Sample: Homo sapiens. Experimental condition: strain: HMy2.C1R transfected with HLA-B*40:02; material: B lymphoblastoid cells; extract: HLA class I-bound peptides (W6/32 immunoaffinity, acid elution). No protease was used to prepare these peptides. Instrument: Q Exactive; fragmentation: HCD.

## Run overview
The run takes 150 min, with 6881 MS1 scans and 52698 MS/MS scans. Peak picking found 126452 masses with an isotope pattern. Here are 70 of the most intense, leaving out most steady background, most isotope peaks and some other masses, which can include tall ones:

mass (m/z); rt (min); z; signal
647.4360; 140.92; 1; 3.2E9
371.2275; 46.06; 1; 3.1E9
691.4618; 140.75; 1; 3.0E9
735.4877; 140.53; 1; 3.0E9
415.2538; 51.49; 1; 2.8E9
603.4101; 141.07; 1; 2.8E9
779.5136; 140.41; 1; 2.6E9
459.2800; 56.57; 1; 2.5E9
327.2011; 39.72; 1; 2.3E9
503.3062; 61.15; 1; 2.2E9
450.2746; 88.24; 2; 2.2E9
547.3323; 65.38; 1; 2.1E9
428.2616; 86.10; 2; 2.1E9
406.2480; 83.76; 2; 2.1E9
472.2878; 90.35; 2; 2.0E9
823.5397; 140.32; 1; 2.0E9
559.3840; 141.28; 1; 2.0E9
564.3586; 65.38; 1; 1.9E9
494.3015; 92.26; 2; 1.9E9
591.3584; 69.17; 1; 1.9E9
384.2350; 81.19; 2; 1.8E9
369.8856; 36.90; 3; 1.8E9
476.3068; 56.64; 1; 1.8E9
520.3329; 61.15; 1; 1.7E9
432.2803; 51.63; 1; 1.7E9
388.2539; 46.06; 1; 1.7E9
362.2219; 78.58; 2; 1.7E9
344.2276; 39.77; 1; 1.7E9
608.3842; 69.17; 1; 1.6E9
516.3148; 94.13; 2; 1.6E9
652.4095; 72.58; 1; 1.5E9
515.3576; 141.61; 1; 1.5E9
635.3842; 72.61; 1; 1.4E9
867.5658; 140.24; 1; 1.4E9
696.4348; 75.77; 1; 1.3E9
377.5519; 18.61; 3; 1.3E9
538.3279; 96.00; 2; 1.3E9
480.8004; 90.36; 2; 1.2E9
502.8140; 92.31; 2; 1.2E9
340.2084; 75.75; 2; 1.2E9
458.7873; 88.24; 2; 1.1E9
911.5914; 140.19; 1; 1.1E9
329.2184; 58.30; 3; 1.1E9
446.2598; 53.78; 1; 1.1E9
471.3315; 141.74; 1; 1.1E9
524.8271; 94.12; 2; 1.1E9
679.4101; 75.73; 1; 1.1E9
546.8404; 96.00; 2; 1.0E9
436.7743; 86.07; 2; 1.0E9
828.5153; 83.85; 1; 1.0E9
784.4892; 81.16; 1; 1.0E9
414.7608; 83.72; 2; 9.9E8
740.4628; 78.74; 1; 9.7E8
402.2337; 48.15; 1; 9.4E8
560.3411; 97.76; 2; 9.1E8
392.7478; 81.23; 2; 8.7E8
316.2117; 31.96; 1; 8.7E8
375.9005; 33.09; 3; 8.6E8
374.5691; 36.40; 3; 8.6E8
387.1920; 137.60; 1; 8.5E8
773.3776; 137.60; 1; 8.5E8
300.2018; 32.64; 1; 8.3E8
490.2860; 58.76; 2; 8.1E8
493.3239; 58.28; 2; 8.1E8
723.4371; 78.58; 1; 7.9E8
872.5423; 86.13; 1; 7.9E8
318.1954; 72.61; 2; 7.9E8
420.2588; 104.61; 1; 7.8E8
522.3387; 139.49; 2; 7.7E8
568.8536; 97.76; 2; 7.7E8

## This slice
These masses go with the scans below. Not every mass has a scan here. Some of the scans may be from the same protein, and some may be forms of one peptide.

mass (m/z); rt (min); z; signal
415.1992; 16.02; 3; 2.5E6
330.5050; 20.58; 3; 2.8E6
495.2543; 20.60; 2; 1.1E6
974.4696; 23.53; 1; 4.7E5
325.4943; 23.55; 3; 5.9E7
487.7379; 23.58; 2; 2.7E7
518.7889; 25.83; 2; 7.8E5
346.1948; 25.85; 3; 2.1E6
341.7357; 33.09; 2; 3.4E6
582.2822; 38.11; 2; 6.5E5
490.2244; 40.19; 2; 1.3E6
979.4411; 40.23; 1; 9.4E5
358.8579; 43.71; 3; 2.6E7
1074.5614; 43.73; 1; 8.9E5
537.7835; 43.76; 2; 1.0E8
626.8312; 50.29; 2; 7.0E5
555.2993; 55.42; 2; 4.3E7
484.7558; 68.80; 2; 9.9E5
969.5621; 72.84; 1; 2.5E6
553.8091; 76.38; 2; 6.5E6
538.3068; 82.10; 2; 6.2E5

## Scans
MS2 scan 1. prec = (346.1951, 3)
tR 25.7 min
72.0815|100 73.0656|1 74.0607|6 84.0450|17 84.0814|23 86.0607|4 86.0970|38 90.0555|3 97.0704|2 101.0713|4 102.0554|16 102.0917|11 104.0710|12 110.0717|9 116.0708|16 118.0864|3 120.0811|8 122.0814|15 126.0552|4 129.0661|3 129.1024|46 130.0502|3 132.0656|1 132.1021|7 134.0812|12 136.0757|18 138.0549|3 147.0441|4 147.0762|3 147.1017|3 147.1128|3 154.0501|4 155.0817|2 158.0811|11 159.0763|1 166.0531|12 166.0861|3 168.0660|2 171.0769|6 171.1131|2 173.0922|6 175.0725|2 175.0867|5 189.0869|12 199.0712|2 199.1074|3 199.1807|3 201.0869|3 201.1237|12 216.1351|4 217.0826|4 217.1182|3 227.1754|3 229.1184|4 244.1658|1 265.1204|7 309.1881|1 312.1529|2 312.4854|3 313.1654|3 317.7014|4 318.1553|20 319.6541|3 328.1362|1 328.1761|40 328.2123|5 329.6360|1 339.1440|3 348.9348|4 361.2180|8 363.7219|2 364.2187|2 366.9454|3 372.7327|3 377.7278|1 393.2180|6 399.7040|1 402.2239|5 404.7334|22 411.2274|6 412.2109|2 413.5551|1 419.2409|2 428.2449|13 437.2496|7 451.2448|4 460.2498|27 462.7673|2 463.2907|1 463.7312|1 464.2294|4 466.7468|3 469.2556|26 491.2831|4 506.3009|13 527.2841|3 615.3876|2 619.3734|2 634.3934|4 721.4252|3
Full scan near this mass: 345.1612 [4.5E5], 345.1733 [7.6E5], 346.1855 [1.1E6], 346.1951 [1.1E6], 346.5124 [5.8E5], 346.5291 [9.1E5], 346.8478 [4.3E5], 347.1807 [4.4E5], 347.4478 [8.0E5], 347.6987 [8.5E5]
Best candidate: VESSKLKVM(ox), confident
Annotation: [(72.0815, "imm V"), (84.0450, "imm E-H2O"), (84.0814, "imm K-NH3"), (86.0970, "imm L/I"), (102.0554, "imm E"), (166.0531, "y1"), (201.1237, "a2"), (229.1184, "b2"), (265.1204, "y2"), (309.1881, "y5-NH3^2"), (317.7014, "y5^2"), (361.2180, "y6^2"), (372.7327, "y7-CH4SO^2"), (377.7278, "b7-H2O^2"), (393.2180, "y3"), (404.7334, "y7^2"), (460.2498, "y8-H2O^2"), (469.2556, "y8^2"), (506.3009, "y4"), (634.3934, "y5"), (721.4252, "y6")]

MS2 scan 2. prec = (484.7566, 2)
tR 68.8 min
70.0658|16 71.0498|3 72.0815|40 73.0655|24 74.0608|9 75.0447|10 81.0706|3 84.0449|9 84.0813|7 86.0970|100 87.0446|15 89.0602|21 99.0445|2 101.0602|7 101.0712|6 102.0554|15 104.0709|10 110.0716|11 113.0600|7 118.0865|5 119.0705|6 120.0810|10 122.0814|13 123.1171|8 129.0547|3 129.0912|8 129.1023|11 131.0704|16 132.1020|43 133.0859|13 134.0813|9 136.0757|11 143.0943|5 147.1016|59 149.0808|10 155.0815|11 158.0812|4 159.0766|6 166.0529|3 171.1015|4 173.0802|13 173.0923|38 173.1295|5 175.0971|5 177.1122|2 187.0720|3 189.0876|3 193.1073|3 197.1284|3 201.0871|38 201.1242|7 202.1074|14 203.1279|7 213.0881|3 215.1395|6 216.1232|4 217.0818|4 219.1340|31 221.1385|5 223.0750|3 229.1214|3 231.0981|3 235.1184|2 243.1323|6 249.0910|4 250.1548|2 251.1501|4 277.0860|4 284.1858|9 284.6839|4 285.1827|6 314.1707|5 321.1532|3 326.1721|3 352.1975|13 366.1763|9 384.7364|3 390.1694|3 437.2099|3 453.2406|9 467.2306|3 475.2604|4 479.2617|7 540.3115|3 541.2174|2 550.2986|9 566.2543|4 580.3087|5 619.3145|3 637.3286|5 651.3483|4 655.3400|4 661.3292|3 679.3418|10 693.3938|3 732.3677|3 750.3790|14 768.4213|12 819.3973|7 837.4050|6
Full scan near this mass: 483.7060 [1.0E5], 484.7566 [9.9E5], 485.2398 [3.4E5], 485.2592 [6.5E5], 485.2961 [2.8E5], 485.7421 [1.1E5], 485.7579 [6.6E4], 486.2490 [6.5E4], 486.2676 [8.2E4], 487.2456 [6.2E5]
Best candidate: AELDHLASL, confident
Annotation: [(84.0449, "imm E-H2O"), (86.0970, "imm L/I"), (102.0554, "imm E"), (110.0716, "imm H"), (132.1020, "y1"), (173.0923, "a2"), (201.0871, "b2"), (201.1242, "y2-H2O"), (219.1340, "y2"), (314.1707, "b3"), (366.1763, "int LDH"), (479.2617, "int LDHL"), (540.3115, "y5"), (566.2543, "b5"), (637.3286, "y6-H2O"), (651.3483, "a6"), (655.3400, "y6"), (661.3292, "b6-H2O"), (679.3418, "b6"), (732.3677, "b7-H2O"), (750.3790, "b7"), (768.4213, "y7"), (819.3973, "b8-H2O"), (837.4050, "b8")]

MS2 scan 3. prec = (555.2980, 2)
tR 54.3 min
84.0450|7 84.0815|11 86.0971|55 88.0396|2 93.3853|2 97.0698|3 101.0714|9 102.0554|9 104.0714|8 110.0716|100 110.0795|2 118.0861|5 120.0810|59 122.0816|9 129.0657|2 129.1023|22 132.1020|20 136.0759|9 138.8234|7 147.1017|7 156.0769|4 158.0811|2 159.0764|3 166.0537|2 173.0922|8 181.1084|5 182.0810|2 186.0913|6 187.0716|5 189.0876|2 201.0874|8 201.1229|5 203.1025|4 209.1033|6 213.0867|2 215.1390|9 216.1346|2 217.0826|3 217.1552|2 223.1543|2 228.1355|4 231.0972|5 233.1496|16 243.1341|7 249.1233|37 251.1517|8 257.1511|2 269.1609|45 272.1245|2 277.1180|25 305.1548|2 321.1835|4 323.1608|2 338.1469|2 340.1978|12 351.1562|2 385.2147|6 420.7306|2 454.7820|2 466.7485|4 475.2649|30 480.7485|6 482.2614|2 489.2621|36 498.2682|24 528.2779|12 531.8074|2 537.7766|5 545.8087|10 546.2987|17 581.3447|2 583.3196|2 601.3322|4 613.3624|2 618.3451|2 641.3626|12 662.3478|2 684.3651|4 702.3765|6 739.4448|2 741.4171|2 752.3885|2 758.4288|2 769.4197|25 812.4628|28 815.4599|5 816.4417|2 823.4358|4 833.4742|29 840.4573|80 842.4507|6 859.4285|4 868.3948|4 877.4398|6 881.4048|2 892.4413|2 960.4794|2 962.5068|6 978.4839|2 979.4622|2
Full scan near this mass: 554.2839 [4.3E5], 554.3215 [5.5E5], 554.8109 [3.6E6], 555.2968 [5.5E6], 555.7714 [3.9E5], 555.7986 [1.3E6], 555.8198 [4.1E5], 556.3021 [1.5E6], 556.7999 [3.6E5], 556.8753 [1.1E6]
Best candidate: FESKLGSQTL, confident
Annotation: [(84.0450, "imm E-H2O"), (84.0815, "imm K-NH3"), (86.0971, "imm L/I"), (101.0714, "imm Q"), (102.0554, "imm E"), (120.0810, "imm F"), (132.1020, "y1"), (215.1390, "y2-H2O"), (233.1496, "y2"), (249.1233, "a2"), (277.1180, "b2"), (323.1608, "b6-NH3^2"), (480.7485, "b9-H2O^2"), (618.3451, "y6"), (662.3478, "b6"), (815.4599, "y8-H2O"), (816.4417, "y8-NH3"), (833.4742, "y8"), (859.4285, "b8-H2O"), (877.4398, "b8"), (960.4794, "b9-H2O"), (962.5068, "y9"), (978.4839, "b9")]

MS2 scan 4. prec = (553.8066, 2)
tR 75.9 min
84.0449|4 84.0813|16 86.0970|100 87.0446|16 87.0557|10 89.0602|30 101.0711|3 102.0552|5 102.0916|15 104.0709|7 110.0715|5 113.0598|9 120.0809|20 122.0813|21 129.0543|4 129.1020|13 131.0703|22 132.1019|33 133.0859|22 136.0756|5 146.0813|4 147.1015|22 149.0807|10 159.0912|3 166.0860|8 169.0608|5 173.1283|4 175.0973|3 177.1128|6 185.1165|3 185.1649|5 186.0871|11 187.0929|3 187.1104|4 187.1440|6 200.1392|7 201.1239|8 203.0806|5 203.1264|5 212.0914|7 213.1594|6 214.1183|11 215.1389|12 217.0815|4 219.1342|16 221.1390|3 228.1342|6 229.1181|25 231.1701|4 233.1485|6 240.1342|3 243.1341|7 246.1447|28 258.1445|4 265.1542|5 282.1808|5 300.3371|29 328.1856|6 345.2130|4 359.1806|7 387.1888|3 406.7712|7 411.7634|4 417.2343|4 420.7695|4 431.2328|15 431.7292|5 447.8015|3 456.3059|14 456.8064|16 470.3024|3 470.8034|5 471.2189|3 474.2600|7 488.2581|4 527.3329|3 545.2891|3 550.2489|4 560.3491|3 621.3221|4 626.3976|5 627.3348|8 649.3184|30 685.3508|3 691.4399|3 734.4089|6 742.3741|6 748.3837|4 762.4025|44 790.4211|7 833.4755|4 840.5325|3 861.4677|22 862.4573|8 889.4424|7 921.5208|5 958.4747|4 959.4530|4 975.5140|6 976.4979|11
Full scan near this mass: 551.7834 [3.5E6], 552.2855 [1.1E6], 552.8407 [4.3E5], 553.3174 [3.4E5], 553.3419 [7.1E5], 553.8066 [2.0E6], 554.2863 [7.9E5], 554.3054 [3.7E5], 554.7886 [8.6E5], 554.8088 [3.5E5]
Best candidate: KEEYVIVNL, confident
Annotation: [(84.0449, "imm E-H2O"), (84.0813, "imm K-NH3"), (86.0970, "imm L/I"), (87.0557, "imm N"), (102.0552, "imm E"), (132.1019, "y1"), (136.0756, "imm Y"), (228.1342, "y2-H2O"), (229.1181, "y2-NH3"), (240.1342, "b2-H2O"), (246.1447, "y2"), (258.1445, "b2"), (328.1856, "y3-NH3"), (345.2130, "y3"), (387.1888, "b3"), (488.2581, "b8^2"), (545.2891, "p-NH3^2"), (550.2489, "b4"), (621.3221, "a5"), (649.3184, "b5"), (734.4089, "a6"), (762.4025, "b6"), (833.4755, "a7"), (861.4677, "b7"), (975.5140, "b8")]

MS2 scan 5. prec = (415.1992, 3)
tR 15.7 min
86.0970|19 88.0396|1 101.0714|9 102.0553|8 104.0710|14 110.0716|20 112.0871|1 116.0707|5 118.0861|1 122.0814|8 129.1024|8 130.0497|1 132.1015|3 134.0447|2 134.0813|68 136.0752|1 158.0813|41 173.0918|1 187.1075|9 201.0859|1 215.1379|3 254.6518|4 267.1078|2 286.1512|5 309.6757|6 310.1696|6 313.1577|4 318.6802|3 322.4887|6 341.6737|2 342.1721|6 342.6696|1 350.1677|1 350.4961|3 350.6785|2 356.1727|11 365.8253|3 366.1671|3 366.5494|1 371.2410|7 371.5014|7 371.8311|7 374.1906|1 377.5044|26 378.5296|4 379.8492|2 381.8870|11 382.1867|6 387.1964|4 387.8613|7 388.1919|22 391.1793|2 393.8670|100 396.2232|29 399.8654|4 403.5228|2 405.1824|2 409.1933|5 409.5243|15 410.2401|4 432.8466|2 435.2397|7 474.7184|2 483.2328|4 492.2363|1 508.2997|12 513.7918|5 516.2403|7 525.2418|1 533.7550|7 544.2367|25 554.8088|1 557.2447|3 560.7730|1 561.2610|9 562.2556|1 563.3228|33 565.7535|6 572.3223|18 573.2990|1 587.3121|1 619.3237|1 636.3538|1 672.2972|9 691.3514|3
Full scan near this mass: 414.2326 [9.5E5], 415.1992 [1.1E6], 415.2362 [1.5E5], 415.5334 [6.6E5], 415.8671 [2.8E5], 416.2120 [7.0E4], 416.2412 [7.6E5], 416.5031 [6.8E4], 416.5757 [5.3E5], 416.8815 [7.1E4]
Best candidate: REEEQHRM(ox)L, confident
Annotation: [(86.0970, "imm L/I"), (101.0714, "imm Q"), (102.0553, "imm E"), (110.0716, "imm H"), (112.0871, "imm R-NH3"), (132.1015, "y1"), (215.1379, "y2-CH4SO"), (286.1512, "b2"), (318.6802, "y5-CH4SO^2"), (342.1721, "y5-NH3^2"), (350.6785, "y5^2"), (371.2410, "y3-CH4SO"), (387.1964, "a3"), (393.8670, "p-CH4SO^3"), (405.1824, "b6^2"), (409.1933, "p-H2O^3"), (409.5243, "p-NH3^3"), (435.2397, "y3"), (474.7184, "b7-NH3^2"), (483.2328, "b7^2"), (508.2997, "y4-CH4SO"), (516.2403, "a4"), (544.2367, "b4"), (672.2972, "b5")]

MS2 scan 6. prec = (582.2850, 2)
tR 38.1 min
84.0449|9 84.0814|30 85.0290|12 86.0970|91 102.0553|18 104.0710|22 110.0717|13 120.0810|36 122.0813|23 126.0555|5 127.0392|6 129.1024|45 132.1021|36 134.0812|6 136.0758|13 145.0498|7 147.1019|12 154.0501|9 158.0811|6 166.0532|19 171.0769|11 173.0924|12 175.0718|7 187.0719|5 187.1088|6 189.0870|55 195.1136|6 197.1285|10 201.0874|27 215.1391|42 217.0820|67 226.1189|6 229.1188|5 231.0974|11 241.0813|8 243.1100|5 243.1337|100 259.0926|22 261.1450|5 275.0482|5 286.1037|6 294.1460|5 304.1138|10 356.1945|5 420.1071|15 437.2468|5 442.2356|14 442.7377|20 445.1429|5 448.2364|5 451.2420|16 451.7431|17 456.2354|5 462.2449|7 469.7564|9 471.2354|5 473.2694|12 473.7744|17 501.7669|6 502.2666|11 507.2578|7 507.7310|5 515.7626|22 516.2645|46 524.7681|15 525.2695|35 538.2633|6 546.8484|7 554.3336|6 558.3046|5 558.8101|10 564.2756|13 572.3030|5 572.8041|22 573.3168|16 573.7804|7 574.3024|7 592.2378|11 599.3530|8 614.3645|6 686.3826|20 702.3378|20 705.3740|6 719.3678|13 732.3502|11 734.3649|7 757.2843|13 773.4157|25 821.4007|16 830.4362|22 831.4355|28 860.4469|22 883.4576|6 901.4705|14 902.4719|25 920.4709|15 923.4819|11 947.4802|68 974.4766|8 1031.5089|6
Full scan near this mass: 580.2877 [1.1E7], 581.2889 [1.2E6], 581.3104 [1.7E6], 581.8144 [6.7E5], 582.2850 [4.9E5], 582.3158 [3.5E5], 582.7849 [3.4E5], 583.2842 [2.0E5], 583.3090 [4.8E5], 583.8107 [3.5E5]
Best candidate: SESSSSDRPVL, probable
Annotation: [(84.0449, "imm E-H2O"), (86.0970, "imm L/I"), (102.0553, "imm E"), (132.1021, "y1"), (189.0870, "a2"), (217.0820, "b2"), (286.1037, "b3-H2O"), (304.1138, "b3"), (507.7310, "b10-H2O^2"), (599.3530, "y5"), (686.3826, "y6"), (773.4157, "y7"), (860.4469, "y8"), (947.4802, "y9")]

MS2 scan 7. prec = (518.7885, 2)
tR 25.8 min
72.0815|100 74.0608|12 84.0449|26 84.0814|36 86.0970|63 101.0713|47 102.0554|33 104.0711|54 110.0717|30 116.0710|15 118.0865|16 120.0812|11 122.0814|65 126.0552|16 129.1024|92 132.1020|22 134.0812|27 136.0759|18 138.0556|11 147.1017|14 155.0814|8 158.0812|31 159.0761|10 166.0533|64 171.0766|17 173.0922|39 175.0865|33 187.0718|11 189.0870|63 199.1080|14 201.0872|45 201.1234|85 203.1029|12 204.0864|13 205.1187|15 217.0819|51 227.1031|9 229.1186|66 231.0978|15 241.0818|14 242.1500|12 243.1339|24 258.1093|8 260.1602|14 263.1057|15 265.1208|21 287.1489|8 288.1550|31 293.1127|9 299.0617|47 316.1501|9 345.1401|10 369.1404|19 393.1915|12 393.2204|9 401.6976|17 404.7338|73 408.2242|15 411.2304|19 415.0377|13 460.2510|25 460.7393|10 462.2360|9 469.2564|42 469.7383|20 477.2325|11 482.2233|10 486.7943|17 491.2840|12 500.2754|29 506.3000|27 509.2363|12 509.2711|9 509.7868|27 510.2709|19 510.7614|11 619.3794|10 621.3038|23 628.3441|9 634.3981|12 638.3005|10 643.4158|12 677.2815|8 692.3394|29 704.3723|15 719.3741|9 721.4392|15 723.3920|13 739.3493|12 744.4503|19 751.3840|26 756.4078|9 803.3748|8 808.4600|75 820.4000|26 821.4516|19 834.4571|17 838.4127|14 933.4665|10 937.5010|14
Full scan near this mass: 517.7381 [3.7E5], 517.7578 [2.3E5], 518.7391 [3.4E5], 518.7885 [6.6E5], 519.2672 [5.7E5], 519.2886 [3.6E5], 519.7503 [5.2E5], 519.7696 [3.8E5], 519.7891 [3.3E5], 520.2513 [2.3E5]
Same neutral mass as scan 1, at another charge and at about the same time. Shared peaks include that scan's b2, y1, y2, y3, y4, y5, y7^2 and y8^2.
Best candidate: VESSKLKVM(ox), confident
Annotation: [(72.0815, "imm V"), (84.0449, "imm E-H2O"), (84.0814, "imm K-NH3"), (86.0970, "imm L/I"), (102.0554, "imm E"), (166.0533, "y1"), (201.1234, "a2"), (229.1186, "b2"), (265.1208, "y2"), (288.1550, "a3"), (316.1501, "b3"), (393.2204, "y3"), (404.7338, "y7^2"), (460.2510, "y8-H2O^2"), (460.7393, "y8-NH3^2"), (469.2564, "y8^2"), (506.3000, "y4"), (509.7868, "p-H2O^2"), (510.2709, "p-NH3^2"), (634.3981, "y5"), (808.4600, "y7"), (937.5010, "y8")]

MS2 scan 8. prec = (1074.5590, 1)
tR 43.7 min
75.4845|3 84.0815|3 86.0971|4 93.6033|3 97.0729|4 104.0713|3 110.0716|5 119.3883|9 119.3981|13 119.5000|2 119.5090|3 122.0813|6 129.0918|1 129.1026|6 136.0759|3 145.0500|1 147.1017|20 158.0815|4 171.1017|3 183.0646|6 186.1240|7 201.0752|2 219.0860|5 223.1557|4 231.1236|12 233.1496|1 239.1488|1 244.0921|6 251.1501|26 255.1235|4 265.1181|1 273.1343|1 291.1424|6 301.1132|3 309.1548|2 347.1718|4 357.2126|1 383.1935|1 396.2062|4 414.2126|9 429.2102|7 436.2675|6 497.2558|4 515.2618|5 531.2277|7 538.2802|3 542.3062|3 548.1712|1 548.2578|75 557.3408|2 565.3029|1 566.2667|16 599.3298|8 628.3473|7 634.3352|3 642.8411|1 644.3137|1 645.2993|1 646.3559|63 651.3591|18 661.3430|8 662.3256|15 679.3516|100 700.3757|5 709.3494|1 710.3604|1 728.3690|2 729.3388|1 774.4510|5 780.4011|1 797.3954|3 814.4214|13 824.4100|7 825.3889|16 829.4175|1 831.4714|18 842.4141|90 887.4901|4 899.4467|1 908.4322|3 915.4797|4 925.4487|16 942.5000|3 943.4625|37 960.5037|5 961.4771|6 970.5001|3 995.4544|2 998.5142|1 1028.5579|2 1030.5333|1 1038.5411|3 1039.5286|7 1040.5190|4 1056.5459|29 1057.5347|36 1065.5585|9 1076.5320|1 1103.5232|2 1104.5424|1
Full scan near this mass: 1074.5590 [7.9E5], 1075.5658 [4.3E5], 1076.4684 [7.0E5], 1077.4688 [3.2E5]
Best candidate: NEGKHLYTL, confident
Annotation: [(84.0815, "imm K-NH3"), (86.0971, "imm L/I"), (110.0716, "imm H"), (136.0759, "imm Y"), (186.1240, "int GK"), (223.1557, "int HL-CO"), (233.1496, "y2"), (244.0921, "b2"), (251.1501, "int HL"), (265.1181, "int YT"), (301.1132, "b3"), (414.2126, "int HLY"), (429.2102, "b4"), (436.2675, "int GKHL"), (515.2618, "int HLYT"), (542.3062, "int KHLY"), (548.2578, "b5-H2O"), (566.2667, "b5"), (628.3473, "y5-H2O"), (646.3559, "y5"), (651.3591, "a6"), (661.3430, "b6-H2O"), (662.3256, "b6-NH3"), (679.3516, "b6"), (774.4510, "y6"), (814.4214, "a7"), (824.4100, "b7-H2O"), (825.3889, "b7-NH3"), (831.4714, "y7"), (842.4141, "b7"), (925.4487, "b8-H2O"), (942.5000, "y8-H2O"), (943.4625, "b8"), (1056.5459, "p-H2O"), (1057.5347, "p-NH3")]

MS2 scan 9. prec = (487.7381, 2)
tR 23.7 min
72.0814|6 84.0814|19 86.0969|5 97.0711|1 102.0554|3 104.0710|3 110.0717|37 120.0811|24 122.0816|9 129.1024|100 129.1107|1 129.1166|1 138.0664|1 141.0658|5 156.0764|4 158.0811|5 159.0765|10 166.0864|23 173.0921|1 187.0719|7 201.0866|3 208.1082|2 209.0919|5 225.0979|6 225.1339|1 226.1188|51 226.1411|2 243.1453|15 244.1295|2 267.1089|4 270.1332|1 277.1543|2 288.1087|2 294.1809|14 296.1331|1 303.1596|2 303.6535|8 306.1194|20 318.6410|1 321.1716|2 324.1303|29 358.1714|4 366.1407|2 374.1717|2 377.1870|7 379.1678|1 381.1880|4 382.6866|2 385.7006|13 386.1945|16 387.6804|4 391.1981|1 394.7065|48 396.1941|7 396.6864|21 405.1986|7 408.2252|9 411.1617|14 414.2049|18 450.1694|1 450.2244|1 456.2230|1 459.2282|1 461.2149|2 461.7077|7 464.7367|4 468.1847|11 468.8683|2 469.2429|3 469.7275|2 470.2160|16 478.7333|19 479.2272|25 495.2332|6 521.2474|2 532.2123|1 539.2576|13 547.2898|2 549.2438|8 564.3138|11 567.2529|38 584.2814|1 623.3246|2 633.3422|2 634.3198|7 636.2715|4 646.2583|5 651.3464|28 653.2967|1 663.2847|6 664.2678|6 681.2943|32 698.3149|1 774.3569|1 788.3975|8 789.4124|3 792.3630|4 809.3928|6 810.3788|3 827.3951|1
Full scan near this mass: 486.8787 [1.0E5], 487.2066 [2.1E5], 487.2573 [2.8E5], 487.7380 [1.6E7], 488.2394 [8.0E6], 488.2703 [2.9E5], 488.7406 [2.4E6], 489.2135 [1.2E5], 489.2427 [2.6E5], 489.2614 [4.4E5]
Best candidate: GEHSGVNKF, confident
Annotation: [(72.0814, "imm V"), (84.0814, "imm K-NH3"), (102.0554, "imm E"), (110.0717, "imm H"), (120.0811, "imm F"), (159.0765, "a2"), (166.0864, "y1"), (187.0719, "b2"), (225.0979, "int HS"), (226.1188, "int SGV-H2O"), (243.1453, "int NK"), (244.1295, "int SGV"), (267.1089, "int EH"), (277.1543, "y2-NH3"), (294.1809, "y2"), (296.1331, "a3"), (306.1194, "b3-H2O"), (324.1303, "b3"), (358.1714, "int SGVN"), (381.1880, "int HSGV"), (385.7006, "y7-H2O^2"), (386.1945, "y7-NH3^2"), (391.1981, "y3-NH3"), (394.7065, "y7^2"), (396.1941, "b8-H2O^2"), (396.6864, "b8-NH3^2"), (405.1986, "b8^2"), (408.2252, "y3"), (411.1617, "b4"), (450.1694, "b5-H2O"), (450.2244, "y8-H2O^2"), (459.2282, "y8^2"), (468.1847, "b5"), (478.7333, "p-H2O^2"), (479.2272, "p-NH3^2"), (539.2576, "a6"), (547.2898, "y5-NH3"), (549.2438, "b6-H2O"), (564.3138, "y5"), (567.2529, "b6"), (633.3422, "y6-H2O"), (634.3198, "y6-NH3"), (651.3464, "y6"), (653.2967, "a7"), (663.2847, "b7-H2O"), (664.2678, "b7-NH3"), (681.2943, "b7"), (792.3630, "b8-NH3"), (809.3928, "b8")]

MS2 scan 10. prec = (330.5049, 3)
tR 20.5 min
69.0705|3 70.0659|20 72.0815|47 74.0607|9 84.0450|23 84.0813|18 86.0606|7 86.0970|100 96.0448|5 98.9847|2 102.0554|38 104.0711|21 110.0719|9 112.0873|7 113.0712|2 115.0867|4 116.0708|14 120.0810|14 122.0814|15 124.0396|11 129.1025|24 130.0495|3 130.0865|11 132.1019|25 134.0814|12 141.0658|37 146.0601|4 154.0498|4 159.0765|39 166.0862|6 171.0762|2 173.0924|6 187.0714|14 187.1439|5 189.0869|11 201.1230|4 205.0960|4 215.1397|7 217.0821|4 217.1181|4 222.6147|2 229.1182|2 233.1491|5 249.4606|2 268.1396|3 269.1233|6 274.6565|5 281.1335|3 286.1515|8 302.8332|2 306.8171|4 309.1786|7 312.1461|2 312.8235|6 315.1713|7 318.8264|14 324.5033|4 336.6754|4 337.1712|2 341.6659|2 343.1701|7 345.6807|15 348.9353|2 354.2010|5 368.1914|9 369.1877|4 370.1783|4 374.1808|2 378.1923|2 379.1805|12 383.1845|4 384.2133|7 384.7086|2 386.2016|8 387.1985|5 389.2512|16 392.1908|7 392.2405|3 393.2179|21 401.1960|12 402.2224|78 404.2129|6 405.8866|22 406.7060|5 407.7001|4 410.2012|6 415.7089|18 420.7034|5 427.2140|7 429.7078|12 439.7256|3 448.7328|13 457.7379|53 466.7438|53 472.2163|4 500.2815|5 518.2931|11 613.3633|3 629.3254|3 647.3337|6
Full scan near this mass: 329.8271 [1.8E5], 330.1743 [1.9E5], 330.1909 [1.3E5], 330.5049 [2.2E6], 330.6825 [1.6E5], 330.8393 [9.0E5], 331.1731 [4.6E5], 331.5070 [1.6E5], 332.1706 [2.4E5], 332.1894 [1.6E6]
Best candidate: GEREERTL, confident
Annotation: [(74.0607, "imm T"), (84.0450, "imm E-H2O"), (86.0970, "imm L/I"), (102.0554, "imm E"), (112.0873, "imm R-NH3"), (132.1019, "y1"), (159.0765, "a2"), (187.0714, "b2"), (215.1397, "y2-H2O"), (233.1491, "y2"), (268.1396, "int ER-H2O"), (286.1515, "int ER"), (324.5033, "p-H2O^3"), (343.1701, "b3"), (369.1877, "int ERT-H2O"), (370.1783, "b6-H2O^2"), (379.1805, "b6^2"), (387.1985, "int ERT"), (389.2512, "y3"), (393.2179, "y6-H2O^2"), (402.2224, "y6^2"), (420.7034, "b7-H2O^2"), (429.7078, "b7^2"), (457.7379, "y7-H2O^2"), (466.7438, "y7^2"), (472.2163, "b4"), (500.2815, "y4-H2O"), (518.2931, "y4"), (629.3254, "y5-H2O"), (647.3337, "y5")]

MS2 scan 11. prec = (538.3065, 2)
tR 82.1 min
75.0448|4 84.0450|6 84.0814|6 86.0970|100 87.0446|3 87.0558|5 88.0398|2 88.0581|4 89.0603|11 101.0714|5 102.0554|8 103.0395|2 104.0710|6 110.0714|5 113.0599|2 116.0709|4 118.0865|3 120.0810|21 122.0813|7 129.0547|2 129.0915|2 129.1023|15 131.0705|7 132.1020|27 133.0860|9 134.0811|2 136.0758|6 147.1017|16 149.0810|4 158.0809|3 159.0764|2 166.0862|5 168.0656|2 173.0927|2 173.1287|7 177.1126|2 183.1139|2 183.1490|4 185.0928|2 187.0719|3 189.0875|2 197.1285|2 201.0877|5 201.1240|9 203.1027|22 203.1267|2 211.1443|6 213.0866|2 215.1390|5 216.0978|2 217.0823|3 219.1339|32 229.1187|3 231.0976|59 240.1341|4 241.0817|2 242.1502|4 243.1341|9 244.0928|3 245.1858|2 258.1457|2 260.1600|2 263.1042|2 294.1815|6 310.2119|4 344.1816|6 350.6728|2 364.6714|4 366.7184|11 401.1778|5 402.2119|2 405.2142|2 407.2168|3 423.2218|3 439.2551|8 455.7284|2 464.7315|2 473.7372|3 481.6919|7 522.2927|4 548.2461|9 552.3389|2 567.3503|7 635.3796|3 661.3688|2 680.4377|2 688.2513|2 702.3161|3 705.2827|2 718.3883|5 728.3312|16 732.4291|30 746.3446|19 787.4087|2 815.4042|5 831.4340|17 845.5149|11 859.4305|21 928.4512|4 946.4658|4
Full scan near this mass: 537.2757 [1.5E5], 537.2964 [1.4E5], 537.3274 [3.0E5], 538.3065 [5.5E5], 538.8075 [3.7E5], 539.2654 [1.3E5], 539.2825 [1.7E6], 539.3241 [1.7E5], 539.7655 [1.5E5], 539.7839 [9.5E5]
Best candidate: TELPLVEKF, confident
Annotation: [(84.0450, "imm E-H2O"), (84.0814, "imm K-NH3"), (86.0970, "imm L/I"), (102.0554, "imm E"), (120.0810, "imm F"), (166.0862, "y1"), (203.1027, "a2"), (213.0866, "b2-H2O"), (231.0976, "b2"), (294.1815, "y2"), (310.2119, "int PLV"), (344.1816, "b3"), (366.7184, "y6^2"), (405.2142, "y3-H2O"), (423.2218, "y3"), (439.2551, "int PLVE"), (522.2927, "y4"), (567.3503, "int PLVEK"), (635.3796, "y5"), (732.4291, "y6"), (845.5149, "y7")]

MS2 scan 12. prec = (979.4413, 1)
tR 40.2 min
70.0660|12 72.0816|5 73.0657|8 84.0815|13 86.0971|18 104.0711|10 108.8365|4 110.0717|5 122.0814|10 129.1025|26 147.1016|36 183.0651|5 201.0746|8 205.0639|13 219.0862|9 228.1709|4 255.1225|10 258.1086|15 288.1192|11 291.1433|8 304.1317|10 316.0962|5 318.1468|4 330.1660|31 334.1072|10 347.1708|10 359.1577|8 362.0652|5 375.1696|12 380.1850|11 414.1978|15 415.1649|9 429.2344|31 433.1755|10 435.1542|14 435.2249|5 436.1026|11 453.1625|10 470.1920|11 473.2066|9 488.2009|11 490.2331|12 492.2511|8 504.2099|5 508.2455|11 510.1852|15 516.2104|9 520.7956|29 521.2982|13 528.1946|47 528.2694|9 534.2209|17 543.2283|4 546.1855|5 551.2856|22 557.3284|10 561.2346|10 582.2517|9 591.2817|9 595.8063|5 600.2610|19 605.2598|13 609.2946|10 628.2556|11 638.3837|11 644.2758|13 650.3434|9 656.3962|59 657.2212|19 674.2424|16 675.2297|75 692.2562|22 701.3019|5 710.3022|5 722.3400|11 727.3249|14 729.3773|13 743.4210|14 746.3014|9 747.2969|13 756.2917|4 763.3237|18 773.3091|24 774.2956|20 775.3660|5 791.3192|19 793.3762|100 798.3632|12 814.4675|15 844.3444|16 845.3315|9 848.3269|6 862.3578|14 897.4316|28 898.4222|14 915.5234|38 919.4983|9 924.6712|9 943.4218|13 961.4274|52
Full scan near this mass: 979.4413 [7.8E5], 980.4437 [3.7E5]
Best candidate: QETEGM(ox)VAV, confident
Annotation: [(72.0816, "imm V"), (258.1086, "b2"), (288.1192, "int TEG"), (304.1317, "int GM(ox)V"), (316.0962, "int EGM(ox)-H2O"), (318.1468, "int M(ox)VA"), (334.1072, "int EGM(ox)"), (359.1577, "b3"), (375.1696, "int GM(ox)VA"), (433.1755, "int EGM(ox)V"), (435.1542, "int TEGM(ox)"), (435.2249, "y4"), (470.1920, "b4-H2O"), (488.2009, "b4"), (492.2511, "y5"), (528.1946, "b5-NH3"), (628.2556, "b6-CH4SO"), (674.2424, "b6-H2O"), (675.2297, "b6-NH3"), (692.2562, "b6"), (722.3400, "y7"), (727.3249, "b7-CH4SO"), (773.3091, "b7-H2O"), (774.2956, "b7-NH3"), (791.3192, "b7"), (798.3632, "b8-CH4SO"), (844.3444, "b8-H2O"), (845.3315, "b8-NH3"), (862.3578, "b8"), (961.4274, "p-H2O")]

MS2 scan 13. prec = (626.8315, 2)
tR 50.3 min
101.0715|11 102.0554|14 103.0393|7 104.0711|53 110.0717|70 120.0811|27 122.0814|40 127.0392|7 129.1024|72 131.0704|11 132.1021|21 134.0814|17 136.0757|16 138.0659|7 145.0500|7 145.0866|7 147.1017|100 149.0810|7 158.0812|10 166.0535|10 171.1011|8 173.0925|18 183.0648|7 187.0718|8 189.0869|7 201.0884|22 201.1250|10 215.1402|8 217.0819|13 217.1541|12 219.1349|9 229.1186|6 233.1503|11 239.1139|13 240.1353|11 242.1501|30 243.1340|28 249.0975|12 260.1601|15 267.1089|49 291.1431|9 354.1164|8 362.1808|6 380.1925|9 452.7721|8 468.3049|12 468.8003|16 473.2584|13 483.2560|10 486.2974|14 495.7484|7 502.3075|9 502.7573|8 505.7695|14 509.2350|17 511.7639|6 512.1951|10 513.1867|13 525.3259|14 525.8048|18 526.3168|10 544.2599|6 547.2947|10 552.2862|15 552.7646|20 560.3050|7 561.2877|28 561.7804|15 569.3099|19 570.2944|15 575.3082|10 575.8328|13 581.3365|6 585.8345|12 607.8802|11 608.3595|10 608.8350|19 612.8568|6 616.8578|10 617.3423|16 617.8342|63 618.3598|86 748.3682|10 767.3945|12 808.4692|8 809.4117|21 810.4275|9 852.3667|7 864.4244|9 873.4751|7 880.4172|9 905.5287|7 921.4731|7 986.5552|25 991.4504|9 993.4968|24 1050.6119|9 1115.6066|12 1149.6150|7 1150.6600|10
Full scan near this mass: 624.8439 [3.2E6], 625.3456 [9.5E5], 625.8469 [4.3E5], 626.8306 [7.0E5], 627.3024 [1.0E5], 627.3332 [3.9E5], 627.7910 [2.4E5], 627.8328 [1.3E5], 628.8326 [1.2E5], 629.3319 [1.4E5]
Best candidate: HELEKENLQL, confident
Annotation: [(101.0715, "imm Q"), (102.0554, "imm E"), (110.0717, "imm H"), (132.1021, "y1"), (239.1139, "a2"), (242.1501, "y2-H2O"), (243.1340, "y2-NH3"), (249.0975, "b2-H2O"), (260.1601, "y2"), (267.1089, "b2"), (362.1808, "b3-H2O"), (380.1925, "b3"), (509.2350, "b4"), (552.2862, "b9-H2O^2"), (552.7646, "b9-NH3^2"), (561.2877, "b9^2"), (617.8342, "p-H2O^2"), (748.3682, "b6-H2O"), (873.4751, "y7"), (880.4172, "b7"), (986.5552, "y8"), (993.4968, "b8"), (1115.6066, "y9")]

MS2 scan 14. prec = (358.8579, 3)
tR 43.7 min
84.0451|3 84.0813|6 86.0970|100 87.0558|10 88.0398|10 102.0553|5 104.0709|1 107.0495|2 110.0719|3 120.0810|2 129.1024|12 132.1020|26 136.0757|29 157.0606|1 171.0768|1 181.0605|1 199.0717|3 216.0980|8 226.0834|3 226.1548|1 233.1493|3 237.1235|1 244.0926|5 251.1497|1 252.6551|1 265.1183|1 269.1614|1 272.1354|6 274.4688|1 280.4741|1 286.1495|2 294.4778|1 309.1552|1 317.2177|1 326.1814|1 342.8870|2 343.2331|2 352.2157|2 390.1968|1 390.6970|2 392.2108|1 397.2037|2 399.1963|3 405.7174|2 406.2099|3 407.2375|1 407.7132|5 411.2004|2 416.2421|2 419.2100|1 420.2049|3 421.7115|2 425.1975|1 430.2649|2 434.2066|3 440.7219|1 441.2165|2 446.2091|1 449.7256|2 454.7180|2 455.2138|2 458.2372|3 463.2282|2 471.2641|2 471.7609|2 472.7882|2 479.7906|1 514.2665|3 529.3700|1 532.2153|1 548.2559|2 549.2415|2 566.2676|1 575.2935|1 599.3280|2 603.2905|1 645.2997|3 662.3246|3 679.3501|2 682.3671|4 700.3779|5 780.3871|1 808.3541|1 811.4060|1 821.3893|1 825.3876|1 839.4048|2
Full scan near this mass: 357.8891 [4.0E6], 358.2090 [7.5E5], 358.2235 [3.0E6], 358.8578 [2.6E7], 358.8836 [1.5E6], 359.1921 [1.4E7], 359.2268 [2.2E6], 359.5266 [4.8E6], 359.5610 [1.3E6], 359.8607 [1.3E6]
The same neutral mass as scan 8, at another charge and at about the same time. Shared peaks include scan 8's b2, b5, b6 and y2.
Best candidate: NEGKHLYTL, confident
Annotation: [(84.0451, "imm E-H2O"), (84.0813, "imm K-NH3"), (86.0970, "imm L/I"), (87.0558, "a1"), (102.0553, "imm E"), (110.0719, "imm H"), (132.1020, "y1"), (136.0757, "imm Y"), (216.0980, "a2"), (226.0834, "b2-H2O"), (233.1493, "y2"), (237.1235, "int YT-CO"), (244.0926, "b2"), (251.1497, "int HL"), (265.1183, "int YT"), (407.2375, "y7-H2O^2"), (411.2004, "b4-H2O"), (416.2421, "y7^2"), (421.7115, "b7^2"), (463.2282, "b8-H2O^2"), (548.2559, "b5-H2O"), (549.2415, "b5-NH3"), (566.2676, "b5"), (662.3246, "b6-NH3"), (679.3501, "b6"), (825.3876, "b7-NH3")]

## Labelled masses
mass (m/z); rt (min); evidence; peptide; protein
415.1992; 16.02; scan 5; REEEQHRM(ox)L; AHRR
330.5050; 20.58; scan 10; GEREERTL; DENND2A
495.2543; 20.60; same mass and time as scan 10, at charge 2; GEREERTL; DENND2A
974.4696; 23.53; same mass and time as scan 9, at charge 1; GEHSGVNKF; DENND2A
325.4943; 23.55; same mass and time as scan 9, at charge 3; GEHSGVNKF; DENND2A
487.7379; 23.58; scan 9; GEHSGVNKF; DENND2A
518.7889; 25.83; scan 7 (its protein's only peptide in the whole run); VESSKLKVM(ox); MAGEH1 (rests on one peptide)
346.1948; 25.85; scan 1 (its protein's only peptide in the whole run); VESSKLKVM(ox); MAGEH1 (rests on one peptide)
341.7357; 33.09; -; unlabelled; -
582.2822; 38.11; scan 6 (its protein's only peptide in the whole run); SESSSSDRPVL; MCC (rests on one peptide)
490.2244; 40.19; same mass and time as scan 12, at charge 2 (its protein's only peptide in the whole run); QETEGM(ox)VAV; HMGXB4 (rests on one peptide)
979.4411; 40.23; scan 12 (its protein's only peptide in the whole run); QETEGM(ox)VAV; HMGXB4 (rests on one peptide)
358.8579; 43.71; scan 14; NEGKHLYTL; RACK1
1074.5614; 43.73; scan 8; NEGKHLYTL; RACK1
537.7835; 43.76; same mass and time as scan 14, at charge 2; NEGKHLYTL; RACK1
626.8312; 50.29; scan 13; HELEKENLQL; CCDC88C (or a close relative)
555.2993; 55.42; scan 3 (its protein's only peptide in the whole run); FESKLGSQTL; GIMAP2 (rests on one peptide)
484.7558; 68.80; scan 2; AELDHLASL; AHRR
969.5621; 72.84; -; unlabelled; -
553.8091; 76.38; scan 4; KEEYVIVNL; AP4E1
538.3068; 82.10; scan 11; TELPLVEKF; AP4E1

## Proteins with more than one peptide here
- Scans 2 and 5: 2 peptides of Aryl hydrocarbon receptor repressor (AHRR, A9YTQ3). These scans cover residues 46-54 and 377-385 of its 701 residues.
- Scans 4 and 11: 2 peptides of AP-4 complex subunit epsilon-1 (AP4E1, Q9UPM8). These scans cover residues 421-429 and 859-867 of its 1137 residues.
- Scans 9 and 10: 2 peptides of DENN domain-containing protein 2A (DENND2A, Q9ULE3). These scans cover residues 921-928 and 987-995 of its 1009 residues.